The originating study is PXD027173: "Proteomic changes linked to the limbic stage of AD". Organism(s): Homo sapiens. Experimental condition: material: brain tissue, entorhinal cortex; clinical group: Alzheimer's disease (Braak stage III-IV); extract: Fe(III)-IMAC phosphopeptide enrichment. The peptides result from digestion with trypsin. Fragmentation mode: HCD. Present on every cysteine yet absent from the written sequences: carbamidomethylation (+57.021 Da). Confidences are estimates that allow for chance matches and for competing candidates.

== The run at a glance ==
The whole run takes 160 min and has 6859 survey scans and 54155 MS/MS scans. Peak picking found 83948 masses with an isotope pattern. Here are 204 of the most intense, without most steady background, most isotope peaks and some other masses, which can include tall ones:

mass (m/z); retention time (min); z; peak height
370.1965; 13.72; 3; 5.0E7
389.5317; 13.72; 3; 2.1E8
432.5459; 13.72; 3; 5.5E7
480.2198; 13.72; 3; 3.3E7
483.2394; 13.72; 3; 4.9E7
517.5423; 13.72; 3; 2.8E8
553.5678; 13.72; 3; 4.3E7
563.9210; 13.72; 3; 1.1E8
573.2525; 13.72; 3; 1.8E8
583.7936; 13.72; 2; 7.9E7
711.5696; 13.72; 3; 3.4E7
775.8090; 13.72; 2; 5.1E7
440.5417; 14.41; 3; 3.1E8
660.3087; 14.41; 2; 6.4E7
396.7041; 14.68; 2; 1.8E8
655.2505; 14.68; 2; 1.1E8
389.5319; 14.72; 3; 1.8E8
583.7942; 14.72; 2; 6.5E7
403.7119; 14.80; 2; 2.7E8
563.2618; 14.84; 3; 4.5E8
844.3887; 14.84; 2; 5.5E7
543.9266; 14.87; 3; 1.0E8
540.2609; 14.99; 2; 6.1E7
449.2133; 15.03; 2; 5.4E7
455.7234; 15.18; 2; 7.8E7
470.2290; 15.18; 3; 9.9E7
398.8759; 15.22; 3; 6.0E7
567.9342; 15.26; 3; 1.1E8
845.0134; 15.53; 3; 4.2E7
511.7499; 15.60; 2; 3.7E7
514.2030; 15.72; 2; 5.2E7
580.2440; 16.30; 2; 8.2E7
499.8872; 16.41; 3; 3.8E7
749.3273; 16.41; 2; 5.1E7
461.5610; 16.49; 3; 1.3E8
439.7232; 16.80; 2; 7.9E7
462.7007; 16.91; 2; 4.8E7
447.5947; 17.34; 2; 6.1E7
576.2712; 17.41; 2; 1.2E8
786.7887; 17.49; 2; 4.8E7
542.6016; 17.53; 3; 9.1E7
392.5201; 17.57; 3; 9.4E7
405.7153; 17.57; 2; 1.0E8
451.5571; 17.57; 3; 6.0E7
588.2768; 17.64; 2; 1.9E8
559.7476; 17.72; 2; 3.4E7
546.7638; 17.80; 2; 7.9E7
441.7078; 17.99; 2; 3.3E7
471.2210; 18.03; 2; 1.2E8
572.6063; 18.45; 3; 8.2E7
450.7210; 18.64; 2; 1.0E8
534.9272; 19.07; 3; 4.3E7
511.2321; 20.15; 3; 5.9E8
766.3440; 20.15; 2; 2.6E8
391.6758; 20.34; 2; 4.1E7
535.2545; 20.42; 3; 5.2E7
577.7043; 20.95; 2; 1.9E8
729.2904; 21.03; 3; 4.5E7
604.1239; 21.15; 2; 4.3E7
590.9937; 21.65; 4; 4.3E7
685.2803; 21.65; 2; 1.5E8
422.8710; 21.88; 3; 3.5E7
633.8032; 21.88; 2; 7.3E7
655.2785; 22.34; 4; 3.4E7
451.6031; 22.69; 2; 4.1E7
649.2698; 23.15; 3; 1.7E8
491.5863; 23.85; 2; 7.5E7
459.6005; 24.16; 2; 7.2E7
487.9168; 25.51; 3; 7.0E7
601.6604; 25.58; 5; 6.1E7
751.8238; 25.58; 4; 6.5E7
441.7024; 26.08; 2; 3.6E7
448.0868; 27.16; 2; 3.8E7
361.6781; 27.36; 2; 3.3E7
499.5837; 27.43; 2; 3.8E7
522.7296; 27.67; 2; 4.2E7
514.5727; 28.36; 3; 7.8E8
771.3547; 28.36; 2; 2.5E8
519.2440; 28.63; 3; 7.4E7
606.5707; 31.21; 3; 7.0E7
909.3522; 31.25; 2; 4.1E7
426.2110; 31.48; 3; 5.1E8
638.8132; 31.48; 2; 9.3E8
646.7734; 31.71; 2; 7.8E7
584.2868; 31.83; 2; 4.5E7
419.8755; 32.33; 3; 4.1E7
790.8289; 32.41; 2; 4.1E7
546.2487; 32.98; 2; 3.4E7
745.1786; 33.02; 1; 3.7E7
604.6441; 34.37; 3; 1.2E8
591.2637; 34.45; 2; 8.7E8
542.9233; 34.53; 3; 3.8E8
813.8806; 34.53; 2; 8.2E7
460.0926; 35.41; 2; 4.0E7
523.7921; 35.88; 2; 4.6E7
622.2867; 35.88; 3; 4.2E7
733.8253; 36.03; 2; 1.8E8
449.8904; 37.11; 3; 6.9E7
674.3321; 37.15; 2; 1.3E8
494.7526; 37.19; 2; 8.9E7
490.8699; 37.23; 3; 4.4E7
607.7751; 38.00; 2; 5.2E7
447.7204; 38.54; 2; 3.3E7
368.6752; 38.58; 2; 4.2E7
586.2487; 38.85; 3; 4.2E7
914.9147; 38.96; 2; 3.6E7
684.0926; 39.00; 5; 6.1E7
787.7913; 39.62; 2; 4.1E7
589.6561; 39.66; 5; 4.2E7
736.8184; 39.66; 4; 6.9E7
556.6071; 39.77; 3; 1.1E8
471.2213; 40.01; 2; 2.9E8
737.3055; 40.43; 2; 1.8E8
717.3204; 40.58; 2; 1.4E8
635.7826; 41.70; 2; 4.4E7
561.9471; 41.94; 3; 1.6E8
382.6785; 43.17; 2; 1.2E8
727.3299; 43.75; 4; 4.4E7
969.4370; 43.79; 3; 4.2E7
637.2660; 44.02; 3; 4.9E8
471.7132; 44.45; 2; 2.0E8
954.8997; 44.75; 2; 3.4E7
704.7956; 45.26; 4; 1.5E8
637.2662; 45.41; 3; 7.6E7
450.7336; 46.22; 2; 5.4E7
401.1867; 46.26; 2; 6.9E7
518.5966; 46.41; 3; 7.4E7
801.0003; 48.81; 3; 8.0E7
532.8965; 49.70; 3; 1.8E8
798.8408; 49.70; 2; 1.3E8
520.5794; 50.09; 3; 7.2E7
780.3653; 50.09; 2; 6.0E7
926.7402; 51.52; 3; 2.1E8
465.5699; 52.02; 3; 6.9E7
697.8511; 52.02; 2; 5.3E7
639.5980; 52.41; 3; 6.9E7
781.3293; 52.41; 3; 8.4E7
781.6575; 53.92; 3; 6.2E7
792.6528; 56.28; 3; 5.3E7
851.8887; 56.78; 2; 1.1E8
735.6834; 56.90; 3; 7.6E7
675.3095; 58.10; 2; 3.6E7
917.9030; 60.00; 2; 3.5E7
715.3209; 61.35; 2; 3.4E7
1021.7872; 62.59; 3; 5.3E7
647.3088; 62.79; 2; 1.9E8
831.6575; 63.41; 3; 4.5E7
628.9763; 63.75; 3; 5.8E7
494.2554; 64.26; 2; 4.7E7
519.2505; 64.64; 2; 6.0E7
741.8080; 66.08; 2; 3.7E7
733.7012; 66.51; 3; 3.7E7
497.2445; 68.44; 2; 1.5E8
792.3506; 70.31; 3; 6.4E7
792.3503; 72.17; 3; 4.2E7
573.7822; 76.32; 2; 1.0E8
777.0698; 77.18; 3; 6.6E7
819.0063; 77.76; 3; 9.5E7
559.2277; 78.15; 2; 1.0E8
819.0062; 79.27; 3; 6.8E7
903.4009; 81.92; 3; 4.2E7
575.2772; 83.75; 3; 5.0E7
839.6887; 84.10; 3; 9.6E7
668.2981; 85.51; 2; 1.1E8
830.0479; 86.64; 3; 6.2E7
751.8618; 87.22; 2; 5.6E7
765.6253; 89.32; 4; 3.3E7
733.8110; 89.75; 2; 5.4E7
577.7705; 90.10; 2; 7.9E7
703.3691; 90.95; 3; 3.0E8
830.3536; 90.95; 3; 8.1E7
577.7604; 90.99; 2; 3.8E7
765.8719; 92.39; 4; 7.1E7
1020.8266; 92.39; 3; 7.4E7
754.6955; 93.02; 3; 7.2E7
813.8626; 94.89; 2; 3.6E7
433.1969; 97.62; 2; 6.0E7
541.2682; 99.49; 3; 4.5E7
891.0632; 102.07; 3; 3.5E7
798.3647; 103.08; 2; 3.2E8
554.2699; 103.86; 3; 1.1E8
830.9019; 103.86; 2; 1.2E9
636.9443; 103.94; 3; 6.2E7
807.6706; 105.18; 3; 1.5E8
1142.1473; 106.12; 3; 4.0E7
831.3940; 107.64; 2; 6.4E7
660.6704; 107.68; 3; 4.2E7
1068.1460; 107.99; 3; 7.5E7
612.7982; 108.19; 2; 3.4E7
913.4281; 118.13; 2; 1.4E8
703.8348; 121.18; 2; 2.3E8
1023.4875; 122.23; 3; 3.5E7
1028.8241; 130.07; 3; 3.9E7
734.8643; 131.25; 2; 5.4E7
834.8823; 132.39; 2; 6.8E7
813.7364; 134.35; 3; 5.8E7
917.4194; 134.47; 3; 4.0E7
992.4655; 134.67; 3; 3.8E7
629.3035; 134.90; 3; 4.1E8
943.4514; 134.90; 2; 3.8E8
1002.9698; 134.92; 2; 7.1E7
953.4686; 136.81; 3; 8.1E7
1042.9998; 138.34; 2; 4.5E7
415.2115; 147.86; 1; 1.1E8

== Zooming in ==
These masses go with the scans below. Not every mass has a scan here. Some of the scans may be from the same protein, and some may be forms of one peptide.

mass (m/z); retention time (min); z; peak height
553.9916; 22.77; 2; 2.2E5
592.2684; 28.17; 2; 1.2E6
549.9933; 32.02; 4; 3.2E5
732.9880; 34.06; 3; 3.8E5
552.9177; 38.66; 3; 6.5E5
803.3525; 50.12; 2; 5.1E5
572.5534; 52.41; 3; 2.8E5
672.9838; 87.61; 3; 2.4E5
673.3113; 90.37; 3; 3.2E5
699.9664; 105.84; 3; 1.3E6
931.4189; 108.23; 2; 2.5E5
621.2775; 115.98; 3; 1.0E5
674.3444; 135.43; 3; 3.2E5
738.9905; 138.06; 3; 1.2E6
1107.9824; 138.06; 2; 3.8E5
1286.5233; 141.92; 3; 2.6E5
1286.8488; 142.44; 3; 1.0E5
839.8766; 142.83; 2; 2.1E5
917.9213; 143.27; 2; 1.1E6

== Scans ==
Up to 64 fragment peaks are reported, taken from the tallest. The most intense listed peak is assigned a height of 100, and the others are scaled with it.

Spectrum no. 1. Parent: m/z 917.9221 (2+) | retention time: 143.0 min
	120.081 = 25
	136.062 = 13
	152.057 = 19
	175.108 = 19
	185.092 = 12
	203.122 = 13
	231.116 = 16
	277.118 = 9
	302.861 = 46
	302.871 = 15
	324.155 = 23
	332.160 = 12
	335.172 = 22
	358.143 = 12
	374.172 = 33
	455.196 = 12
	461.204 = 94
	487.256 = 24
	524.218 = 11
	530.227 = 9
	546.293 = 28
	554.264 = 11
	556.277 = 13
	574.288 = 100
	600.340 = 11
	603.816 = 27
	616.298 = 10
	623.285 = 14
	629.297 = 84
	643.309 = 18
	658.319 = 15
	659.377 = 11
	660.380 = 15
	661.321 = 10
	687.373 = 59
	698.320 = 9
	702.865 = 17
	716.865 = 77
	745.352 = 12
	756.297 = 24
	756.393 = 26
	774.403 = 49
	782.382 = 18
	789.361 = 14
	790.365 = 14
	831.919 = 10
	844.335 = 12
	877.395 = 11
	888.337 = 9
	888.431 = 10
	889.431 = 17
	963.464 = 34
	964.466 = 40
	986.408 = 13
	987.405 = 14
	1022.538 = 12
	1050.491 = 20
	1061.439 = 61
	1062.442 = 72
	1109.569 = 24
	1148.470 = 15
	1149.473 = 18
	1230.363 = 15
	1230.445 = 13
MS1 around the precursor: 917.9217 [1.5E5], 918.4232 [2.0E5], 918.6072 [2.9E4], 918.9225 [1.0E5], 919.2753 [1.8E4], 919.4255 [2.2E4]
What it could be:
#1 SPFEIISPPAS(ph)PPEMVG 0.99
Protein: Microtubule-associated protein 1A (MAP1A, P78559)
Interpreted peaks:
ion	m/z
imm F	120.08
y2	175.11
b2	185.09
int MV-CO	203.12
int MV	231.12
int FE	277.12
int PPE	324.16
b3	332.16
int PEM	358.14
int PFE	374.17
int PPEM	455.20
b4	461.20
int PFEI	487.26
a5	546.29
int PPEMV	554.26
b5-H2O	556.28
b5	574.29
int PFEII	600.34
y6	629.30
a6	659.38
b6	687.37
y7-H3PO4	698.32
b7-H2O	756.39
b7	774.40
y10-H3PO4	963.46
y10-H3PO4 isotope	964.47
y11-H3PO4	1050.49
y10	1061.44
y10 isotope	1062.44
y11	1148.47
y11 isotope	1149.47

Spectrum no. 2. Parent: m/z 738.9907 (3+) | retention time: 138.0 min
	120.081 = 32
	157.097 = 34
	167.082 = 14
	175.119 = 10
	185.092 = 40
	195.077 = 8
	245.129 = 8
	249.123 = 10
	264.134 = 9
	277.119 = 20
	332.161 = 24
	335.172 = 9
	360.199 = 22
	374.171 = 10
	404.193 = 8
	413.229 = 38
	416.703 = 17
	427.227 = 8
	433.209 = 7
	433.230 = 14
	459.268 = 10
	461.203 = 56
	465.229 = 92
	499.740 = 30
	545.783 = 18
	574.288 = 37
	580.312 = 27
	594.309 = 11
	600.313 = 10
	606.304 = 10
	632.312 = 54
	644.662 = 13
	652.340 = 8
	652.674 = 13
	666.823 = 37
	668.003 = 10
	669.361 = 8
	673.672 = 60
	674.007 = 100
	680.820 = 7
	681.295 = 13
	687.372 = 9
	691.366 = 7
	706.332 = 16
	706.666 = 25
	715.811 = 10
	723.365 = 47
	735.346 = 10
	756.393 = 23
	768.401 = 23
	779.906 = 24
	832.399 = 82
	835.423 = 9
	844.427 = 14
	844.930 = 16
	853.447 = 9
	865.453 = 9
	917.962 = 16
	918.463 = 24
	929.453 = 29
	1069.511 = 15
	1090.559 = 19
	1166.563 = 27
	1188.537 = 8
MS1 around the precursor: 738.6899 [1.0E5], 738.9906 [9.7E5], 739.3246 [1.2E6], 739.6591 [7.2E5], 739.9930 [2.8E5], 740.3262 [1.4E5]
Relative to scan 1, the neutral mass is about 380.12 Da heavier. Shared peaks include that scan's b2, b3, b4, b5 and b6.
What it could be:
#1 SPFEIIS(ph)PPAS(ph)PPEM(ox)VGQR 0.99
Protein: Microtubule-associated protein 1A (MAP1A, P78559)
Interpreted peaks:
ion	m/z
imm F	120.08
a2	157.10
b2-H2O	167.08
y1	175.12
b2	185.09
int PF	245.13
int FE-CO	249.12
int FE	277.12
b3	332.16
y3	360.20
int PFE	374.17
y7 2+	416.70
a4	433.21
y8-CH4SO 2+	433.23
y4	459.27
b4	461.20
y8 2+	465.23
y9-H3PO4 2+	499.74
b5	574.29
y5	606.30
y12-H3PO4 2+	632.31
b6-H2O	669.36
y12 2+	681.30
b6	687.37
p-H3PO4 3+	706.33
p-H3PO4 3+ isotope	706.67
y13-H3PO4 2+	715.81
y6	735.35
b7-H3PO4	756.39
y7-CH4SO	768.40
y7	832.40
b8-H3PO4	853.45
y8-CH4SO	865.45
y8	929.45
y10-H3PO4	1069.51
y11-H3PO4	1166.56
b11-H3PO4	1188.54

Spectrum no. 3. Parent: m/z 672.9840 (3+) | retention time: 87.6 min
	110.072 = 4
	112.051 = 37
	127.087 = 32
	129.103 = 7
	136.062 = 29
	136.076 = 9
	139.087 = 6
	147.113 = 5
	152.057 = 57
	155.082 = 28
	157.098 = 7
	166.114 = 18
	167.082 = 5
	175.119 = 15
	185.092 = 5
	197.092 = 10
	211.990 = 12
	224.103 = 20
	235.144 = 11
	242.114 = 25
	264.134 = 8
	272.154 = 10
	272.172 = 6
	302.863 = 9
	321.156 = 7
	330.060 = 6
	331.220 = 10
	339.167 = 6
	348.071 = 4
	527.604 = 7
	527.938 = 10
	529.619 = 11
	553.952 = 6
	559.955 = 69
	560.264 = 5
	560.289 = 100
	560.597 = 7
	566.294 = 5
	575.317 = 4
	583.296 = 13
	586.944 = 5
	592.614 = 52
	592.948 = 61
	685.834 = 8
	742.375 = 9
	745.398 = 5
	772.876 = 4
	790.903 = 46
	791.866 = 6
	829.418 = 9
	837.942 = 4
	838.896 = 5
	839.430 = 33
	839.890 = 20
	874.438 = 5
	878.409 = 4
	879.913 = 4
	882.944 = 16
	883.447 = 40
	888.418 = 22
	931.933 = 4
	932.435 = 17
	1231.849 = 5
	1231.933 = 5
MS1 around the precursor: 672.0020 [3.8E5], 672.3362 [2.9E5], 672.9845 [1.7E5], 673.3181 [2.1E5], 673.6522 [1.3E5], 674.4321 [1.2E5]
What it could be:
#1 GPSPPLNGNILSCS(ph)PDRR 0.70
#2 GPSPPLNGNILS(ph)CSPDRR 0.15
The peaks do not settle the modification site.
Protein: Microtubule-associated protein 1A (MAP1A, P78559)
Interpreted peaks (best match):
ion	m/z
a2	127.09
b2	155.08
y2 2+	166.11
y1	175.12
b3-H2O	224.10
b3	242.11
y4 2+	272.15
b4-H2O	321.16
y2	331.22
b4	339.17
y15 3+	592.61
y15 3+ isotope	592.95
y12-H3PO4 2+	685.83
y13-H3PO4 2+	742.38
y14-H3PO4 2+	790.90
y15-H3PO4 2+	839.43
y14 2+	839.89
y16-H3PO4 2+	882.94
y15 2+	888.42
y16 2+	931.93

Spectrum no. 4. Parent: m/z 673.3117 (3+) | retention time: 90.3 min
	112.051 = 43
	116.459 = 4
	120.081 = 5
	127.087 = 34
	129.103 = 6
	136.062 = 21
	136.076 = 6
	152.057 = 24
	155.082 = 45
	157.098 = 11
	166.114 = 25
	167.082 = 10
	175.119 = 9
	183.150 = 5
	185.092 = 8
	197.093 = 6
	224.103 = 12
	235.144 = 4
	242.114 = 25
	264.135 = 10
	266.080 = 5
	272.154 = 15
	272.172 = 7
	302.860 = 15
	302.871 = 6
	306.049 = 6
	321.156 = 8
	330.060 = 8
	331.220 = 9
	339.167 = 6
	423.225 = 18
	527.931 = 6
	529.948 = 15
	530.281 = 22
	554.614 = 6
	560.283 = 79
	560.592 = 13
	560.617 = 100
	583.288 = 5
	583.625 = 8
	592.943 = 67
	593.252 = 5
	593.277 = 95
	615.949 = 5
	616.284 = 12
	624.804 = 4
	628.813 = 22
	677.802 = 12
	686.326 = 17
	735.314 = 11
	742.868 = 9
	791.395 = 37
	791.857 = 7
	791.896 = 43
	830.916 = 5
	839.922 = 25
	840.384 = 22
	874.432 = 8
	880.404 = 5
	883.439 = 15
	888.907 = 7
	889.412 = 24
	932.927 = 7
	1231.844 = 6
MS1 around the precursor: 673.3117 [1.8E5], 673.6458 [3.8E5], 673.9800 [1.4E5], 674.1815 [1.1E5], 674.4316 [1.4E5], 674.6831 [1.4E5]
What it could be:
#1 GPSPPLN(deam)GNILSCS(ph)PDRR 0.70
Protein: Microtubule-associated protein 1A (MAP1A, P78559), if the peptide is right
Interpreted peaks:
ion	m/z
a2	127.09
b2	155.08
y2 2+	166.11
y1	175.12
b3-H2O	224.10
b3	242.11
y4 2+	272.15
b4-H2O	321.16
y2	331.22
b4	339.17
int PPLN(deam)	423.23
y15 3+	592.94
y15 3+ isotope	593.28
y11-H3PO4 2+	628.81
y11 2+	677.80
y12-H3PO4 2+	686.33
y12 2+	735.31
y13-H3PO4 2+	742.87
y14-H3PO4 2+	791.40
y13 2+	791.86
y14-H3PO4 2+ isotope	791.90
y15-H3PO4 2+	839.92
y14 2+	840.38
y15-NH3 2+	880.40
y16-H3PO4 2+	883.44
y15 2+	888.91

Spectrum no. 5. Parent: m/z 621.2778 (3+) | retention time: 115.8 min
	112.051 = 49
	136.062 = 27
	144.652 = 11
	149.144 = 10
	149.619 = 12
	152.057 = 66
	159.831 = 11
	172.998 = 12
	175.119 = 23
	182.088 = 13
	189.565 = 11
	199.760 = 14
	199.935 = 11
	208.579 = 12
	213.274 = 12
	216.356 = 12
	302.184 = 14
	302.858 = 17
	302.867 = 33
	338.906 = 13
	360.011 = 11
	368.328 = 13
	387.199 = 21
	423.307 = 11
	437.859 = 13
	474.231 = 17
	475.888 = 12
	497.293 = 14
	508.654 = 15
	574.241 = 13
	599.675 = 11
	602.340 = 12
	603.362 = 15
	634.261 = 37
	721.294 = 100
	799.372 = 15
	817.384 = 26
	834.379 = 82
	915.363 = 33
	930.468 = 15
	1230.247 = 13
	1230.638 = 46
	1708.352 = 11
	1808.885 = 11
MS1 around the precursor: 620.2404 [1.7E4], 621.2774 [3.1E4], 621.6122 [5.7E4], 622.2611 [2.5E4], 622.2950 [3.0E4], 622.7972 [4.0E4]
What it could be:
#1 GPS(ph)PPLN(deam)GNILSCSPDR 0.75
#2 GPS(ph)PPLNGN(deam)ILSCSPDR 0.15
Protein: Microtubule-associated protein 1A (MAP1A, P78559)
Interpreted peaks (best match):
ion	m/z
y1	175.12
y3	387.20
y4	474.23
y5	634.26
y6	721.29
b9-H3PO4	817.38
y7	834.38
b9	915.36
b10-H3PO4	930.47

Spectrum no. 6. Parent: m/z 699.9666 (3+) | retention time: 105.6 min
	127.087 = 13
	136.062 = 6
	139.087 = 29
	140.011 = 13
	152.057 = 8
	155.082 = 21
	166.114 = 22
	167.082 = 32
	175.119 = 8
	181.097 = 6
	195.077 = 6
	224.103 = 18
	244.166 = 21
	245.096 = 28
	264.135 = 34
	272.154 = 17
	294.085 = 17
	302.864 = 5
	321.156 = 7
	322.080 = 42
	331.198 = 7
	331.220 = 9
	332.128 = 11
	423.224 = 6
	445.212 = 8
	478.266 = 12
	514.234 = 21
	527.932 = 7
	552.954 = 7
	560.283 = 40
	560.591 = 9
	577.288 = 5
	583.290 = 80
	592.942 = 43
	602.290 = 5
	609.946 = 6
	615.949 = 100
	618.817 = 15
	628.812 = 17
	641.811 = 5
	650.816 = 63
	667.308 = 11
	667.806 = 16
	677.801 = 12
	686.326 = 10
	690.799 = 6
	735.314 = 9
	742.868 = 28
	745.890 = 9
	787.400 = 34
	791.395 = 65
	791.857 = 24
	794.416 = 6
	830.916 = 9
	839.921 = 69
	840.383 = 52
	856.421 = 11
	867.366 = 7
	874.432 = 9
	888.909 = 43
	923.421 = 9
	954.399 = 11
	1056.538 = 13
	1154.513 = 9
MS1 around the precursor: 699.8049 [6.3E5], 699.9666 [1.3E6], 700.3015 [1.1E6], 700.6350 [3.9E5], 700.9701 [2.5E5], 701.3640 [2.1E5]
What it could be:
#1 GPS(ph)PPLN(deam)GNILSCS(ph)PDRR 0.65
Protein: Microtubule-associated protein 1A (MAP1A, P78559), if the peptide is right
Interpreted peaks:
ion	m/z
a2	127.09
b2	155.08
y2 2+	166.11
y1	175.12
b3-H3PO4	224.10
y4 2+	272.15
a3	294.09
b4-H3PO4	321.16
b3	322.08
y2	331.22
int PPLN(deam)	423.22
y15 3+	592.94
y11-H3PO4 2+	628.81
p-H3PO4 3+	667.31
y11 2+	677.80
y12-H3PO4 2+	686.33
y12 2+	735.31
y13-H3PO4 2+	742.87
y14-H3PO4 2+	791.40
y13 2+	791.86
y15-H3PO4 2+	839.92
y14 2+	840.38
y15 2+	888.91
y16-H3PO4 2+	923.42

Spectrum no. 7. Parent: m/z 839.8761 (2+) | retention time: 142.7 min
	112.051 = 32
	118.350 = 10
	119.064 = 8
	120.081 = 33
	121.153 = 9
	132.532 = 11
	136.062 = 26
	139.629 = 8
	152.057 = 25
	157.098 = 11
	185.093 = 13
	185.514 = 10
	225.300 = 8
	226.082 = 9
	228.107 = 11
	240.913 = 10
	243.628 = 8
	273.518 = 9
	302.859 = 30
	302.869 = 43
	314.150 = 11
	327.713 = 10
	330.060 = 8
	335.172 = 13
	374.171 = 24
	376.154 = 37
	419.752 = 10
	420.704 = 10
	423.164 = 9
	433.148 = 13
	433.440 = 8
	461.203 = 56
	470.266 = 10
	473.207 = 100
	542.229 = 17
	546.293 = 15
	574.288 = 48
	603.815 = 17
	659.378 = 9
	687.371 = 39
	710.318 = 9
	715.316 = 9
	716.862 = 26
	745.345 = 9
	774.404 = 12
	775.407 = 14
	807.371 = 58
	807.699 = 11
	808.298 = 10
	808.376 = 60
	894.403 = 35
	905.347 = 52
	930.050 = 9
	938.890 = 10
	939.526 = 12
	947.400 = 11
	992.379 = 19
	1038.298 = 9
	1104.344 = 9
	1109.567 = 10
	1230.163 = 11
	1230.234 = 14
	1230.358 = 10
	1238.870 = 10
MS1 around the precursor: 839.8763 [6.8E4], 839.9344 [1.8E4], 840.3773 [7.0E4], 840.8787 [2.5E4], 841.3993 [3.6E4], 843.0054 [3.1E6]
Relative to scan 1, this peptide measures about 156.09 Da lighter. Shared peaks include scan 1's b2, b4, b5, b6 and b7. Moved by the same mass: scan 1's y6 to 473.21 (y4 here), y10 to 905.35 (y8 here), y11 to 992.38 (y9 here).
What it could be:
#1 SPFEIISPPAS(ph)PPEM 0.99
Protein: Microtubule-associated protein 1A (MAP1A, P78559)
Interpreted peaks:
ion	m/z
imm F	120.08
a2	157.10
b2	185.09
b3-H2O	314.15
int PFE	374.17
y3	376.15
int PPAS(ph)	433.15
b4	461.20
y4	473.21
y5-H3PO4	542.23
a5	546.29
b5	574.29
a6	659.38
b6	687.37
y7-H3PO4	710.32
b7	774.40
y8-H3PO4	807.37
y7	808.30
y8-H3PO4 isotope	808.38
y9-H3PO4	894.40
y8	905.35
y9	992.38

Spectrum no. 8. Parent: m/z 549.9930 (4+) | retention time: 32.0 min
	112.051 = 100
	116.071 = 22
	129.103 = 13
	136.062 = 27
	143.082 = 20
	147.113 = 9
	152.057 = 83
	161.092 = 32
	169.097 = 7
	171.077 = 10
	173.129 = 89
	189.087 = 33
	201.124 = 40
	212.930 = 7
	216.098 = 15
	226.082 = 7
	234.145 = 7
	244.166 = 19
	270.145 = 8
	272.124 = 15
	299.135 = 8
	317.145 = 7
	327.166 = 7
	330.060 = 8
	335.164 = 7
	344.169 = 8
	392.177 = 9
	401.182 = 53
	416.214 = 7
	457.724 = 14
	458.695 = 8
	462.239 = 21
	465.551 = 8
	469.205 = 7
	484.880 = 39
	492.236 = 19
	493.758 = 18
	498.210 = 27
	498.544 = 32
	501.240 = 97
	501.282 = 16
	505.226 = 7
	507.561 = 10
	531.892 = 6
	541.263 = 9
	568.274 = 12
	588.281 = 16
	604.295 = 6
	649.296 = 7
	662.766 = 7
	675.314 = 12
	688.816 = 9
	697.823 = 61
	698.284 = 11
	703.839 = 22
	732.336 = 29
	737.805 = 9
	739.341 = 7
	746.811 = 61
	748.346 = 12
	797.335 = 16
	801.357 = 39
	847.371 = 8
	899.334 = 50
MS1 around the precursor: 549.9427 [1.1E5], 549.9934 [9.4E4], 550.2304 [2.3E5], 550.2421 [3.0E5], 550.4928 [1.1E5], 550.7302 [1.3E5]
What it could be:
#1 STTSQVTPAEEKDGHS(ph)PMSK 0.90
Protein: Microtubule-associated protein 1A (MAP1A, P78559)
Interpreted peaks:
ion	m/z
y1-H2O	129.10
y1	147.11
a2	161.09
b2-H2O	171.08
b2	189.09
y2	234.15
int TPA	270.15
b3-H2O	272.12
int TSQ-H2O	299.14
int TSQ	317.15
int TSQV	416.21
y4	462.24
y13 3+	498.21
y13 3+ isotope	498.54
b5	505.23
y14 3+	531.89
b6	604.30
y12-H3PO4 2+	649.30
y11 2+	662.77
y13-H3PO4 2+	697.82
y12 2+	698.28
y13-H2O 2+	737.81
y13 2+	746.81
y14-H3PO4 2+	748.35
y14 2+	797.34

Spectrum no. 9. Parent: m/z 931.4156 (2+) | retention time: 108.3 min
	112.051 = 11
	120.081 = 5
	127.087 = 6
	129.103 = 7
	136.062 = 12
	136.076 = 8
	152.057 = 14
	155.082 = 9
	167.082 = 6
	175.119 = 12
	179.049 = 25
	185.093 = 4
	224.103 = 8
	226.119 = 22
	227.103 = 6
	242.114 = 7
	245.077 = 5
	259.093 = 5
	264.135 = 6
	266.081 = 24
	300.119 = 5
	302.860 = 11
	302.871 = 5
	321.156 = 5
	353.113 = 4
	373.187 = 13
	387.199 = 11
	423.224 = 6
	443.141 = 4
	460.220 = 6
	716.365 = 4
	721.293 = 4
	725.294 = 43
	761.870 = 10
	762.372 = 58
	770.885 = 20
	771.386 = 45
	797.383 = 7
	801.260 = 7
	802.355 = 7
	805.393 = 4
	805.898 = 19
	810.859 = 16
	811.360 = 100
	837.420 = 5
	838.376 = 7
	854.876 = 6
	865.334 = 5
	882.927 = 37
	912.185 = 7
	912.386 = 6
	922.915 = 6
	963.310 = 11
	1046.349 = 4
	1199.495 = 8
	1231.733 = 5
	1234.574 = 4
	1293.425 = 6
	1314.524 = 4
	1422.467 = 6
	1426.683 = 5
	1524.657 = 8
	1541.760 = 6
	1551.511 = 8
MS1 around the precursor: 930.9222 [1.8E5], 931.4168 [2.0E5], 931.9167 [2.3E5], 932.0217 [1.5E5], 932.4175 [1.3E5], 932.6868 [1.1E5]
What it could be: unidentified

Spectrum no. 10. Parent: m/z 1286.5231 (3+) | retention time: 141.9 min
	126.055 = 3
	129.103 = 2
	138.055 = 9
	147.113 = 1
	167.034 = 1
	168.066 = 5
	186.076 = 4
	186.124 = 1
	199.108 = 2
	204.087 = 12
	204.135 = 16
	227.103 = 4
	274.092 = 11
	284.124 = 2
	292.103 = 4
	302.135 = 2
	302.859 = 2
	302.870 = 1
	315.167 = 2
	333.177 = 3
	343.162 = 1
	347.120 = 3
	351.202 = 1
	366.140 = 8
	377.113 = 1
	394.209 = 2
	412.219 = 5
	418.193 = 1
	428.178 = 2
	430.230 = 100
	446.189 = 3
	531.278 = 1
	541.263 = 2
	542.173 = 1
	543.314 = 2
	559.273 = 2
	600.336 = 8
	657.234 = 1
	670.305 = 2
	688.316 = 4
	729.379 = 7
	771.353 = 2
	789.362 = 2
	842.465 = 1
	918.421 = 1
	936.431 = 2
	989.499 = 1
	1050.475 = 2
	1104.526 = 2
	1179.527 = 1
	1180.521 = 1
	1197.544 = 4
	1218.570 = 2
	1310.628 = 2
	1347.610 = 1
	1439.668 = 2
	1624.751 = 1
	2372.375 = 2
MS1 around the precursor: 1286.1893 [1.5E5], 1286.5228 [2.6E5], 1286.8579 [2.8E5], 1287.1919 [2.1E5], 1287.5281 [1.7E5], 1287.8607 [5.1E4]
What it could be:
#1 SSGDVLETFNFLENADDS(ph)DEDEENDM(ox)IEGIPEGK via the M+1 peak 0.99
Protein: Striatin-3 (STRN3, Q13033)
Interpreted peaks:
ion	m/z
y1-H2O	129.10
y1	147.11
y2-H2O	186.12
int PE-CO	199.11
y2	204.14
int PE	227.10
int PEG	284.12
y3-H2O	315.17
y3	333.18
b4	347.12
int NDM(ox)	377.11
y4-H2O	412.22
a5	418.19
b5-H2O	428.18
y4	430.23
b5	446.19
a6	531.28
b6-H2O	541.26
y5	543.31
b6	559.27
y6	600.34
b7-H2O	670.31
b7	688.32
y7	729.38
b8-H2O	771.35
b8	789.36
y8	842.47
b9-H2O	918.42
b9	936.43
y9	989.50
b10	1050.48
y10	1104.53
b11-H2O	1179.53
b11-NH3	1180.52
b11	1197.54
y11	1218.57
b12	1310.63
y12	1347.61
b13	1439.67
b15	1624.75

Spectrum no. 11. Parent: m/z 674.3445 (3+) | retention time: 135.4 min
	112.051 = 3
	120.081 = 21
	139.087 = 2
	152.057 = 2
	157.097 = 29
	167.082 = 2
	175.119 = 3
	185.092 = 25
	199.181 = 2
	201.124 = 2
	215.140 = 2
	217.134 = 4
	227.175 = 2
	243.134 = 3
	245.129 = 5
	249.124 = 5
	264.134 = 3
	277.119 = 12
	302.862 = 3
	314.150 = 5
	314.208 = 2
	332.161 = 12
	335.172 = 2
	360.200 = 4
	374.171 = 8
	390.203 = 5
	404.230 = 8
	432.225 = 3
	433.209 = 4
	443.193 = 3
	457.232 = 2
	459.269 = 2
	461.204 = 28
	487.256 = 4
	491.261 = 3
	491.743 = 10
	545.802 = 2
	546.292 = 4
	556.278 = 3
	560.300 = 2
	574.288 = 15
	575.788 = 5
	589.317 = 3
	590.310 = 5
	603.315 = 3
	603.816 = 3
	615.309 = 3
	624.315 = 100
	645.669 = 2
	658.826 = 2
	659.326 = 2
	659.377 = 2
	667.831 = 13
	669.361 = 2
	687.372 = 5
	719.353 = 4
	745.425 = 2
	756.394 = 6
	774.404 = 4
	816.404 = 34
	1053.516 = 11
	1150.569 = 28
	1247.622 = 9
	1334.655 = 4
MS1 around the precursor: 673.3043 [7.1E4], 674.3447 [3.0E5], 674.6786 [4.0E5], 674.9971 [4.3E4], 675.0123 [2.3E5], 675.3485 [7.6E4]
Against scan 1, the neutral mass is about 186.18 Da heavier. Shared peaks include that scan's b2, b3, b4, b5, b6 and b7. Moved by the same mass: scan 1's y10 to 1247.62 (y12 here), y11 to 1334.66 (y13 here).
What it could be:
#1 SPFEIISPPAS(-h2o)PPEMVGQR 0.90
Protein: Microtubule-associated protein 1A (MAP1A, P78559)
Interpreted peaks:
ion	m/z
imm F	120.08
a2	157.10
b2-H2O	167.08
y1	175.12
b2	185.09
int II-CO	199.18
int IS	201.12
int EI-CO	215.14
int PF-CO	217.13
int II	227.18
int EI	243.13
int PF	245.13
int FE-CO	249.12
int S(-h2o)PP	264.13
int FE	277.12
b3-H2O	314.15
int IIS	314.21
b3	332.16
int PPAS(-h2o)	335.17
y3	360.20
int PFE	374.17
int FEI	390.20
int PPAS(-h2o)P	432.23
a4	433.21
b4-H2O	443.19
y8 2+	457.23
y4	459.27
b4	461.20
int PFEI	487.26
y9 2+	491.74
a5	546.29
b5-H2O	556.28
b5	574.29
y11 2+	575.79
y5	590.31
y12-H2O 2+	615.31
y12 2+	624.32
y13-H2O 2+	658.83
y13-H2O 2+ isotope	659.33
a6	659.38
y13 2+	667.83
b6-H2O	669.36
b6	687.37
y6	719.35
b7-H2O	756.39
b7	774.40
y7	816.40
y10	1053.52
y11	1150.57
y12	1247.62
y13	1334.66

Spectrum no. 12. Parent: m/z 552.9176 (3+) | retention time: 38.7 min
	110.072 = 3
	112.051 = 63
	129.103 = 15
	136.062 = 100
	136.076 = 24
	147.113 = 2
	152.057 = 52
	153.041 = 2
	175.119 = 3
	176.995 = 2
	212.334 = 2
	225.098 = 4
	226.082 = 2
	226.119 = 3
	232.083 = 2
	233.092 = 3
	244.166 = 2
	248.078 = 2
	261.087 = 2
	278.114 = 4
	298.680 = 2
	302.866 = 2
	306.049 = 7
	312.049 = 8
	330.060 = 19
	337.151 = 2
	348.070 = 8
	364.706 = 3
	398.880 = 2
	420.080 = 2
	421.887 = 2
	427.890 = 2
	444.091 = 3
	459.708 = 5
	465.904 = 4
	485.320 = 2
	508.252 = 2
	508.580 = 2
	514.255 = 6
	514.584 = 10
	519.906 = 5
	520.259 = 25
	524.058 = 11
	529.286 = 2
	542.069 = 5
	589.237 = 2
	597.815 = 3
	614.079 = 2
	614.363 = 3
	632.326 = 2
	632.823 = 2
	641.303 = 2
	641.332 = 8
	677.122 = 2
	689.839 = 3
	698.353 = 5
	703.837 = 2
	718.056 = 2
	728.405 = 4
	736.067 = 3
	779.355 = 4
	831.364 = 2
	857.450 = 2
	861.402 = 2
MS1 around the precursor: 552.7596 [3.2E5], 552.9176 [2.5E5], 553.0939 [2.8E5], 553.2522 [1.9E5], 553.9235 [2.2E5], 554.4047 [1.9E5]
What it could be:
#1 YNSHSLENES(ph)IKR 0.99
Protein: Myotubularin (MTM1, Q13496)
Interpreted peaks:
ion	m/z
imm H	110.07
imm Y	136.08
y1	175.12
b2-NH3	261.09
b2	278.11
a3	337.15
y6-H3PO4 2+	364.71
y4-H3PO4	485.32
p-H3PO4 3+	520.26
y9-H3PO4 2+	529.29
b5	589.24
y10-H3PO4 2+	597.82
y5-H3PO4	614.36
y11-H3PO4 2+	641.33
y12-H3PO4 2+	698.35
y6-H3PO4	728.41
b7	831.36
y7-H3PO4	857.45

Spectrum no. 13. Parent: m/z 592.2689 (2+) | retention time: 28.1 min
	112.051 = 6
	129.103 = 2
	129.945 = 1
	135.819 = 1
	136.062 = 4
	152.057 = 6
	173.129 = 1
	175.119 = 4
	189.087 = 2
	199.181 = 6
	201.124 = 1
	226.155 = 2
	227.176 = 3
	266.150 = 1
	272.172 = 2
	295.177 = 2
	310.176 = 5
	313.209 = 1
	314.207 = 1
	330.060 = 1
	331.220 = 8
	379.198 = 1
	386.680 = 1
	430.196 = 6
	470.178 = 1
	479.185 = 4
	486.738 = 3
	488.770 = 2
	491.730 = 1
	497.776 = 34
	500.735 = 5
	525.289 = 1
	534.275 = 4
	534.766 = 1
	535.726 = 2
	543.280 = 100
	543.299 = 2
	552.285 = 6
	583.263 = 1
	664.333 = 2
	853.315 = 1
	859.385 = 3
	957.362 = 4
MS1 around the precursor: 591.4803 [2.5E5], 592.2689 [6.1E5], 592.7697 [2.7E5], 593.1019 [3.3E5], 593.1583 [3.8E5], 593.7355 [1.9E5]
What it could be:
#1 ILSCS(ph)PDRR 0.99
Protein: Microtubule-associated protein 1A (MAP1A, P78559)
Interpreted peaks:
ion	m/z
int LS-CO	173.13
y1	175.12
a2	199.18
int LS	201.12
b2	227.18
y2-H2O	313.21
b3	314.21
y2	331.22
y6-H3PO4 2+	386.68
y7-H3PO4 2+	430.20
y7-H2O 2+	470.18
y7 2+	479.19
y8-H3PO4 2+	486.74
y4-H2O	525.29
y8 2+	535.73
p-H3PO4 2+	543.28
y4	543.30
p-H2O 2+	583.26
b7	853.32
y7-H3PO4	859.39
y7	957.36

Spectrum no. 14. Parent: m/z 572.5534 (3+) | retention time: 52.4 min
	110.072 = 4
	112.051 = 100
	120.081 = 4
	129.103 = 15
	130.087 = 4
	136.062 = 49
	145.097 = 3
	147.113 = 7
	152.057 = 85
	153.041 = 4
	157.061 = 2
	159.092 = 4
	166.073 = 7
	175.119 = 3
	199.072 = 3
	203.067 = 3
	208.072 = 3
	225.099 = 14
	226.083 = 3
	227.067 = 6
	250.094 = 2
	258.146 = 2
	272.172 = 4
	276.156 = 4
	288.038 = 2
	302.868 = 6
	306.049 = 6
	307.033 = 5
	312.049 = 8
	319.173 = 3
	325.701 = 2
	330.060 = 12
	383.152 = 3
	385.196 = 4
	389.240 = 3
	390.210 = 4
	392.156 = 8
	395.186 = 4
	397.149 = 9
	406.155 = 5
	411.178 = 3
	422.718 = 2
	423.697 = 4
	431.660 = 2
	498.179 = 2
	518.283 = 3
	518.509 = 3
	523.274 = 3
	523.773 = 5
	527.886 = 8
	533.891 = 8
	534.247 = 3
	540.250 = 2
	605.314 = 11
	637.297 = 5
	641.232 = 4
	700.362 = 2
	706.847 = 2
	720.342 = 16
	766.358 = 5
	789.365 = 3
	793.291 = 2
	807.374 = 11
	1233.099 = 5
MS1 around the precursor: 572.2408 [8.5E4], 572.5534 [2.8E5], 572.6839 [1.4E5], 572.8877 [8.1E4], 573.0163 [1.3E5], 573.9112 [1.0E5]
What it could be:
#1 SHWDDS(ph)TSDSELEK 0.90
#2 SHWDDST(ph)SDSELEK 0.10
The peaks do not settle the modification site.
Protein: Microtubule-associated protein 1A (MAP1A, P78559)
Interpreted peaks (best match):
ion	m/z
imm H	110.07
y1-H2O	129.10
y1-NH3	130.09
y1	147.11
imm W	159.09
b2	225.10
y2-H2O	258.15
y2	276.16
y3	389.24
y7-H2O 2+	395.19
b7-H3PO4 2+	406.16
b3	411.18
y4	518.28
y5	605.31
b5	641.23
y6	720.34
y7-H2O	789.37
y7	807.37

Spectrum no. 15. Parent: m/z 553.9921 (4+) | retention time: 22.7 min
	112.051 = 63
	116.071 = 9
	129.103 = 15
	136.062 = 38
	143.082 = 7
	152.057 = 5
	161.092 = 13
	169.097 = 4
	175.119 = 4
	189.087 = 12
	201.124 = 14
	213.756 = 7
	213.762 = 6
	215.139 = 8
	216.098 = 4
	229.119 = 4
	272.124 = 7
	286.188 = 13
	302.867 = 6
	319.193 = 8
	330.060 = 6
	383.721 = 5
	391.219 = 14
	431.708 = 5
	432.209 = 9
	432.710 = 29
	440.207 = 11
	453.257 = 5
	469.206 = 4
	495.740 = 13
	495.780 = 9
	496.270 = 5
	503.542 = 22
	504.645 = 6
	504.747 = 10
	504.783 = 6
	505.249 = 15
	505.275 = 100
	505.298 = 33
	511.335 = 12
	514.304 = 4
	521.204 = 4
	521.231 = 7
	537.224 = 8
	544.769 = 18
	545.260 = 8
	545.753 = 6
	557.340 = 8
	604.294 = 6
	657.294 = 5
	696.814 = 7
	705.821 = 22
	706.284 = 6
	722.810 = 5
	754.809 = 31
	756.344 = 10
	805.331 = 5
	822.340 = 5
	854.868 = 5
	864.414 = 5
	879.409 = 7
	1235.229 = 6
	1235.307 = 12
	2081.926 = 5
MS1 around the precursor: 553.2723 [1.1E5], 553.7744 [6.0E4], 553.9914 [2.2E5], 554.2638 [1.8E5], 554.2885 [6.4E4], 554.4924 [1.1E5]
Against scan 8, the neutral mass is about 16.00 Da heavier. Shared peaks include scan 8's b2 and b6. Moved by the same mass, divided by the ion's charge: that scan's y12 2+ to 706.28, y13 2+ to 754.81, y13 3+ to 503.54, y14 2+ to 805.33, y14 3+ to 537.22.
What it could be:
#1 STTSQVTPAEEKDGHS(ph)PM(ox)SK 0.65
#2 STTSQVTPAEEKDGHSPM(ox)S(ph)K 0.25
The peaks do not settle the modification site.
Protein: Microtubule-associated protein 1A (MAP1A, P78559)
Interpreted peaks (best match):
ion	m/z
y1-H2O	129.10
a2	161.09
b2	189.09
b3-H2O	272.12
y13 3+	503.54
y14 3+	537.22
b6	604.29
y12-H3PO4 2+	657.29
y13-H3PO4 2+	705.82
y12 2+	706.28
y13-CH4SO 2+	722.81
y13 2+	754.81
y14-H3PO4 2+	756.34
y14 2+	805.33
y15 2+	854.87

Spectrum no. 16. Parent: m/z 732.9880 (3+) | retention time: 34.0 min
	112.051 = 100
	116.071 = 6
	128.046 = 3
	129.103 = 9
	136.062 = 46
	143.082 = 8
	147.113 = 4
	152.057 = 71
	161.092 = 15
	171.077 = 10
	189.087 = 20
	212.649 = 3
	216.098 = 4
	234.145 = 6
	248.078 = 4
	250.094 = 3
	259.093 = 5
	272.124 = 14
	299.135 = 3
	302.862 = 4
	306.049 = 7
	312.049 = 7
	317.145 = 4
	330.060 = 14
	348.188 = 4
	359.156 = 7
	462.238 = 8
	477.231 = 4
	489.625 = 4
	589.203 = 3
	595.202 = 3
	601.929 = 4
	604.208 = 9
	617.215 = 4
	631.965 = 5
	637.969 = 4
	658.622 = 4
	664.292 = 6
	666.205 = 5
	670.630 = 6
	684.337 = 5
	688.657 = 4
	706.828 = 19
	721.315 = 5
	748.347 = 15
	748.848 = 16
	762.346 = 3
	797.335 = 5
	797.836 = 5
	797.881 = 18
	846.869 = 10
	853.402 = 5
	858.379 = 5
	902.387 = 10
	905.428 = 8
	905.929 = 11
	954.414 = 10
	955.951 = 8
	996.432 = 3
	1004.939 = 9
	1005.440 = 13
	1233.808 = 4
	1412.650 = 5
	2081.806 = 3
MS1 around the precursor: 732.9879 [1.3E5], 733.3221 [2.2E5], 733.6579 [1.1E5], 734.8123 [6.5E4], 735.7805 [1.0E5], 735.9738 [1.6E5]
Same neutral mass as scan 8, at another charge, but 2 min later. A modification may sit on another residue here, which would move the fragments between the two sites. The peaks in common include scan 8's b2, y1, y2, y4 and y14 2+.
What it could be:
#1 STTSQVT(ph)PAEEKDGHSPMSK 0.90
Protein: Microtubule-associated protein 1A (MAP1A, P78559)
Interpreted peaks:
ion	m/z
y1-H2O	129.10
y1	147.11
a2	161.09
b2-H2O	171.08
b2	189.09
y2	234.15
b3-H2O	272.12
int TSQ-H2O	299.14
int TSQ	317.15
b4-H2O	359.16
y4	462.24
y13 2+	706.83
y14-H3PO4 2+	748.35
y14-H3PO4 2+ isotope	748.85
y14 2+	797.34
y14 2+ isotope	797.84
y15-H3PO4 2+	797.88
y15 2+	846.87
y8	858.38
y16-NH3 2+	902.39
y17-H3PO4 2+	905.43
y17-H3PO4 2+ isotope	905.93
y17 2+	954.41
y18-H3PO4 2+	955.95
y18-NH3 2+	996.43
y18 2+	1004.94
y18 2+ isotope	1005.44
y13	1412.65

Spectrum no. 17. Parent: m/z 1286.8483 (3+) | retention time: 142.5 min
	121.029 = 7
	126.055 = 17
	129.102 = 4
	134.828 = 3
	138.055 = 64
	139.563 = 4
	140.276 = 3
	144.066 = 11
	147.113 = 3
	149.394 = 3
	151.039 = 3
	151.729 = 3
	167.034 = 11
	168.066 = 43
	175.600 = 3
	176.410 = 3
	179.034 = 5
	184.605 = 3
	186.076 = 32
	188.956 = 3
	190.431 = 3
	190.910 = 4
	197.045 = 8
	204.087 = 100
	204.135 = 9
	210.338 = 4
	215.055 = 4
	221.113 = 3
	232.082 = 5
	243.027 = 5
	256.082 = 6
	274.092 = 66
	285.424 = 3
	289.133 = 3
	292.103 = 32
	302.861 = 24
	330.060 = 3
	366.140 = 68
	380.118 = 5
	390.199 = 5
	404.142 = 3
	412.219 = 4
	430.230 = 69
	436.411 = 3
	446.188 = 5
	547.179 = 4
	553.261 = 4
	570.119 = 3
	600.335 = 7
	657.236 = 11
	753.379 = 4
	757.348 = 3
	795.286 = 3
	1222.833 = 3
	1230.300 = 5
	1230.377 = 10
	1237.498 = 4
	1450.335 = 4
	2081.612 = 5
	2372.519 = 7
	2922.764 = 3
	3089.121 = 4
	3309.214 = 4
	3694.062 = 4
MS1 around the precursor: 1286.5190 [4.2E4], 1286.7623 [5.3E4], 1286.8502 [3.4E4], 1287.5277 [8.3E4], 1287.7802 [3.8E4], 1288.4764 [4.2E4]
What it could be:
#1 SSGDVLET(ph)FNFLENADDSDEDEEN(deam)DM(ox)IEGIPEGK via the M+1 peak 0.25
#2 SSGDVLET(ph)FNFLEN(deam)ADDSDEDEENDM(ox)IEGIPEGK via the M+1 peak 0.15
#3 SSGDVLET(ph)FN(deam)FLENADDSDEDEENDM(ox)IEGIPEGK via the M+1 peak 0.15
Protein: Striatin-3 (STRN3, Q13033), if the peptide is right
Interpreted peaks (best match):
ion	m/z
y1-H2O	129.10
y1	147.11
y2	204.14
y4-H2O	412.22
y4	430.23
b5	446.19
y6	600.34

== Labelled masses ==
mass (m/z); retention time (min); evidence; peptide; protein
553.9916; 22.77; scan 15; STTSQVTPAEEKDGHS(ph)PM(ox)SK (site uncertain); MAP1A
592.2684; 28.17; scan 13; ILSCS(ph)PDRR; MAP1A
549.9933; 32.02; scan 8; STTSQVTPAEEKDGHS(ph)PMSK; MAP1A
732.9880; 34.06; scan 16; STTSQVT(ph)PAEEKDGHSPMSK; MAP1A
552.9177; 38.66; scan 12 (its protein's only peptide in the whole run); YNSHSLENES(ph)IKR; MTM1 (rests on one peptide)
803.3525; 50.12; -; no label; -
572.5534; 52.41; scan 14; SHWDDS(ph)TSDSELEK (site uncertain); MAP1A
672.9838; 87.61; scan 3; GPSPPLNGNILSCS(ph)PDRR (site uncertain); MAP1A
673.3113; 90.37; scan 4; GPSPPLN(deam)GNILSCS(ph)PDRR (uncertain); MAP1A, if the peptide is right
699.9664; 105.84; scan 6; GPS(ph)PPLN(deam)GNILSCS(ph)PDRR (uncertain); MAP1A, if the peptide is right
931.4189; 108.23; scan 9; no label; -
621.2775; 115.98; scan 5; GPS(ph)PPLN(deam)GNILSCSPDR (uncertain); MAP1A
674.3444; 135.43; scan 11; SPFEIISPPAS(-h2o)PPEMVGQR; MAP1A
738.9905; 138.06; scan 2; SPFEIIS(ph)PPAS(ph)PPEM(ox)VGQR; MAP1A
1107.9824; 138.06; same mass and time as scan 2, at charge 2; SPFEIIS(ph)PPAS(ph)PPEM(ox)VGQR; MAP1A
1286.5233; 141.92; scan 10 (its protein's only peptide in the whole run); SSGDVLETFNFLENADDS(ph)DEDEENDM(ox)IEGIPEGK via the M+1 peak; STRN3 (rests on one peptide)
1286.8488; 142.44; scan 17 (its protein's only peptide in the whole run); SSGDVLET(ph)FNFLENADDSDEDEEN(deam)DM(ox)IEGIPEGK via the M+1 peak (only a guess); STRN3, if the peptide is right (rests on one peptide)
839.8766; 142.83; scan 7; SPFEIISPPAS(ph)PPEM; MAP1A
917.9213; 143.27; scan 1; SPFEIISPPAS(ph)PPEMVG; MAP1A

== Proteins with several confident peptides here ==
- Scans 1, 2, 3, 5, 7, 8, 11, 13, 14, 15 and 16: 8 peptides of Microtubule-associated protein 1A (MAP1A, P78559). These scans cover residues 1791-1809, 2072-2089, 2099-2112 and 2649-2668 of its 2803 residues. Scans 4 and 6 may belong here too.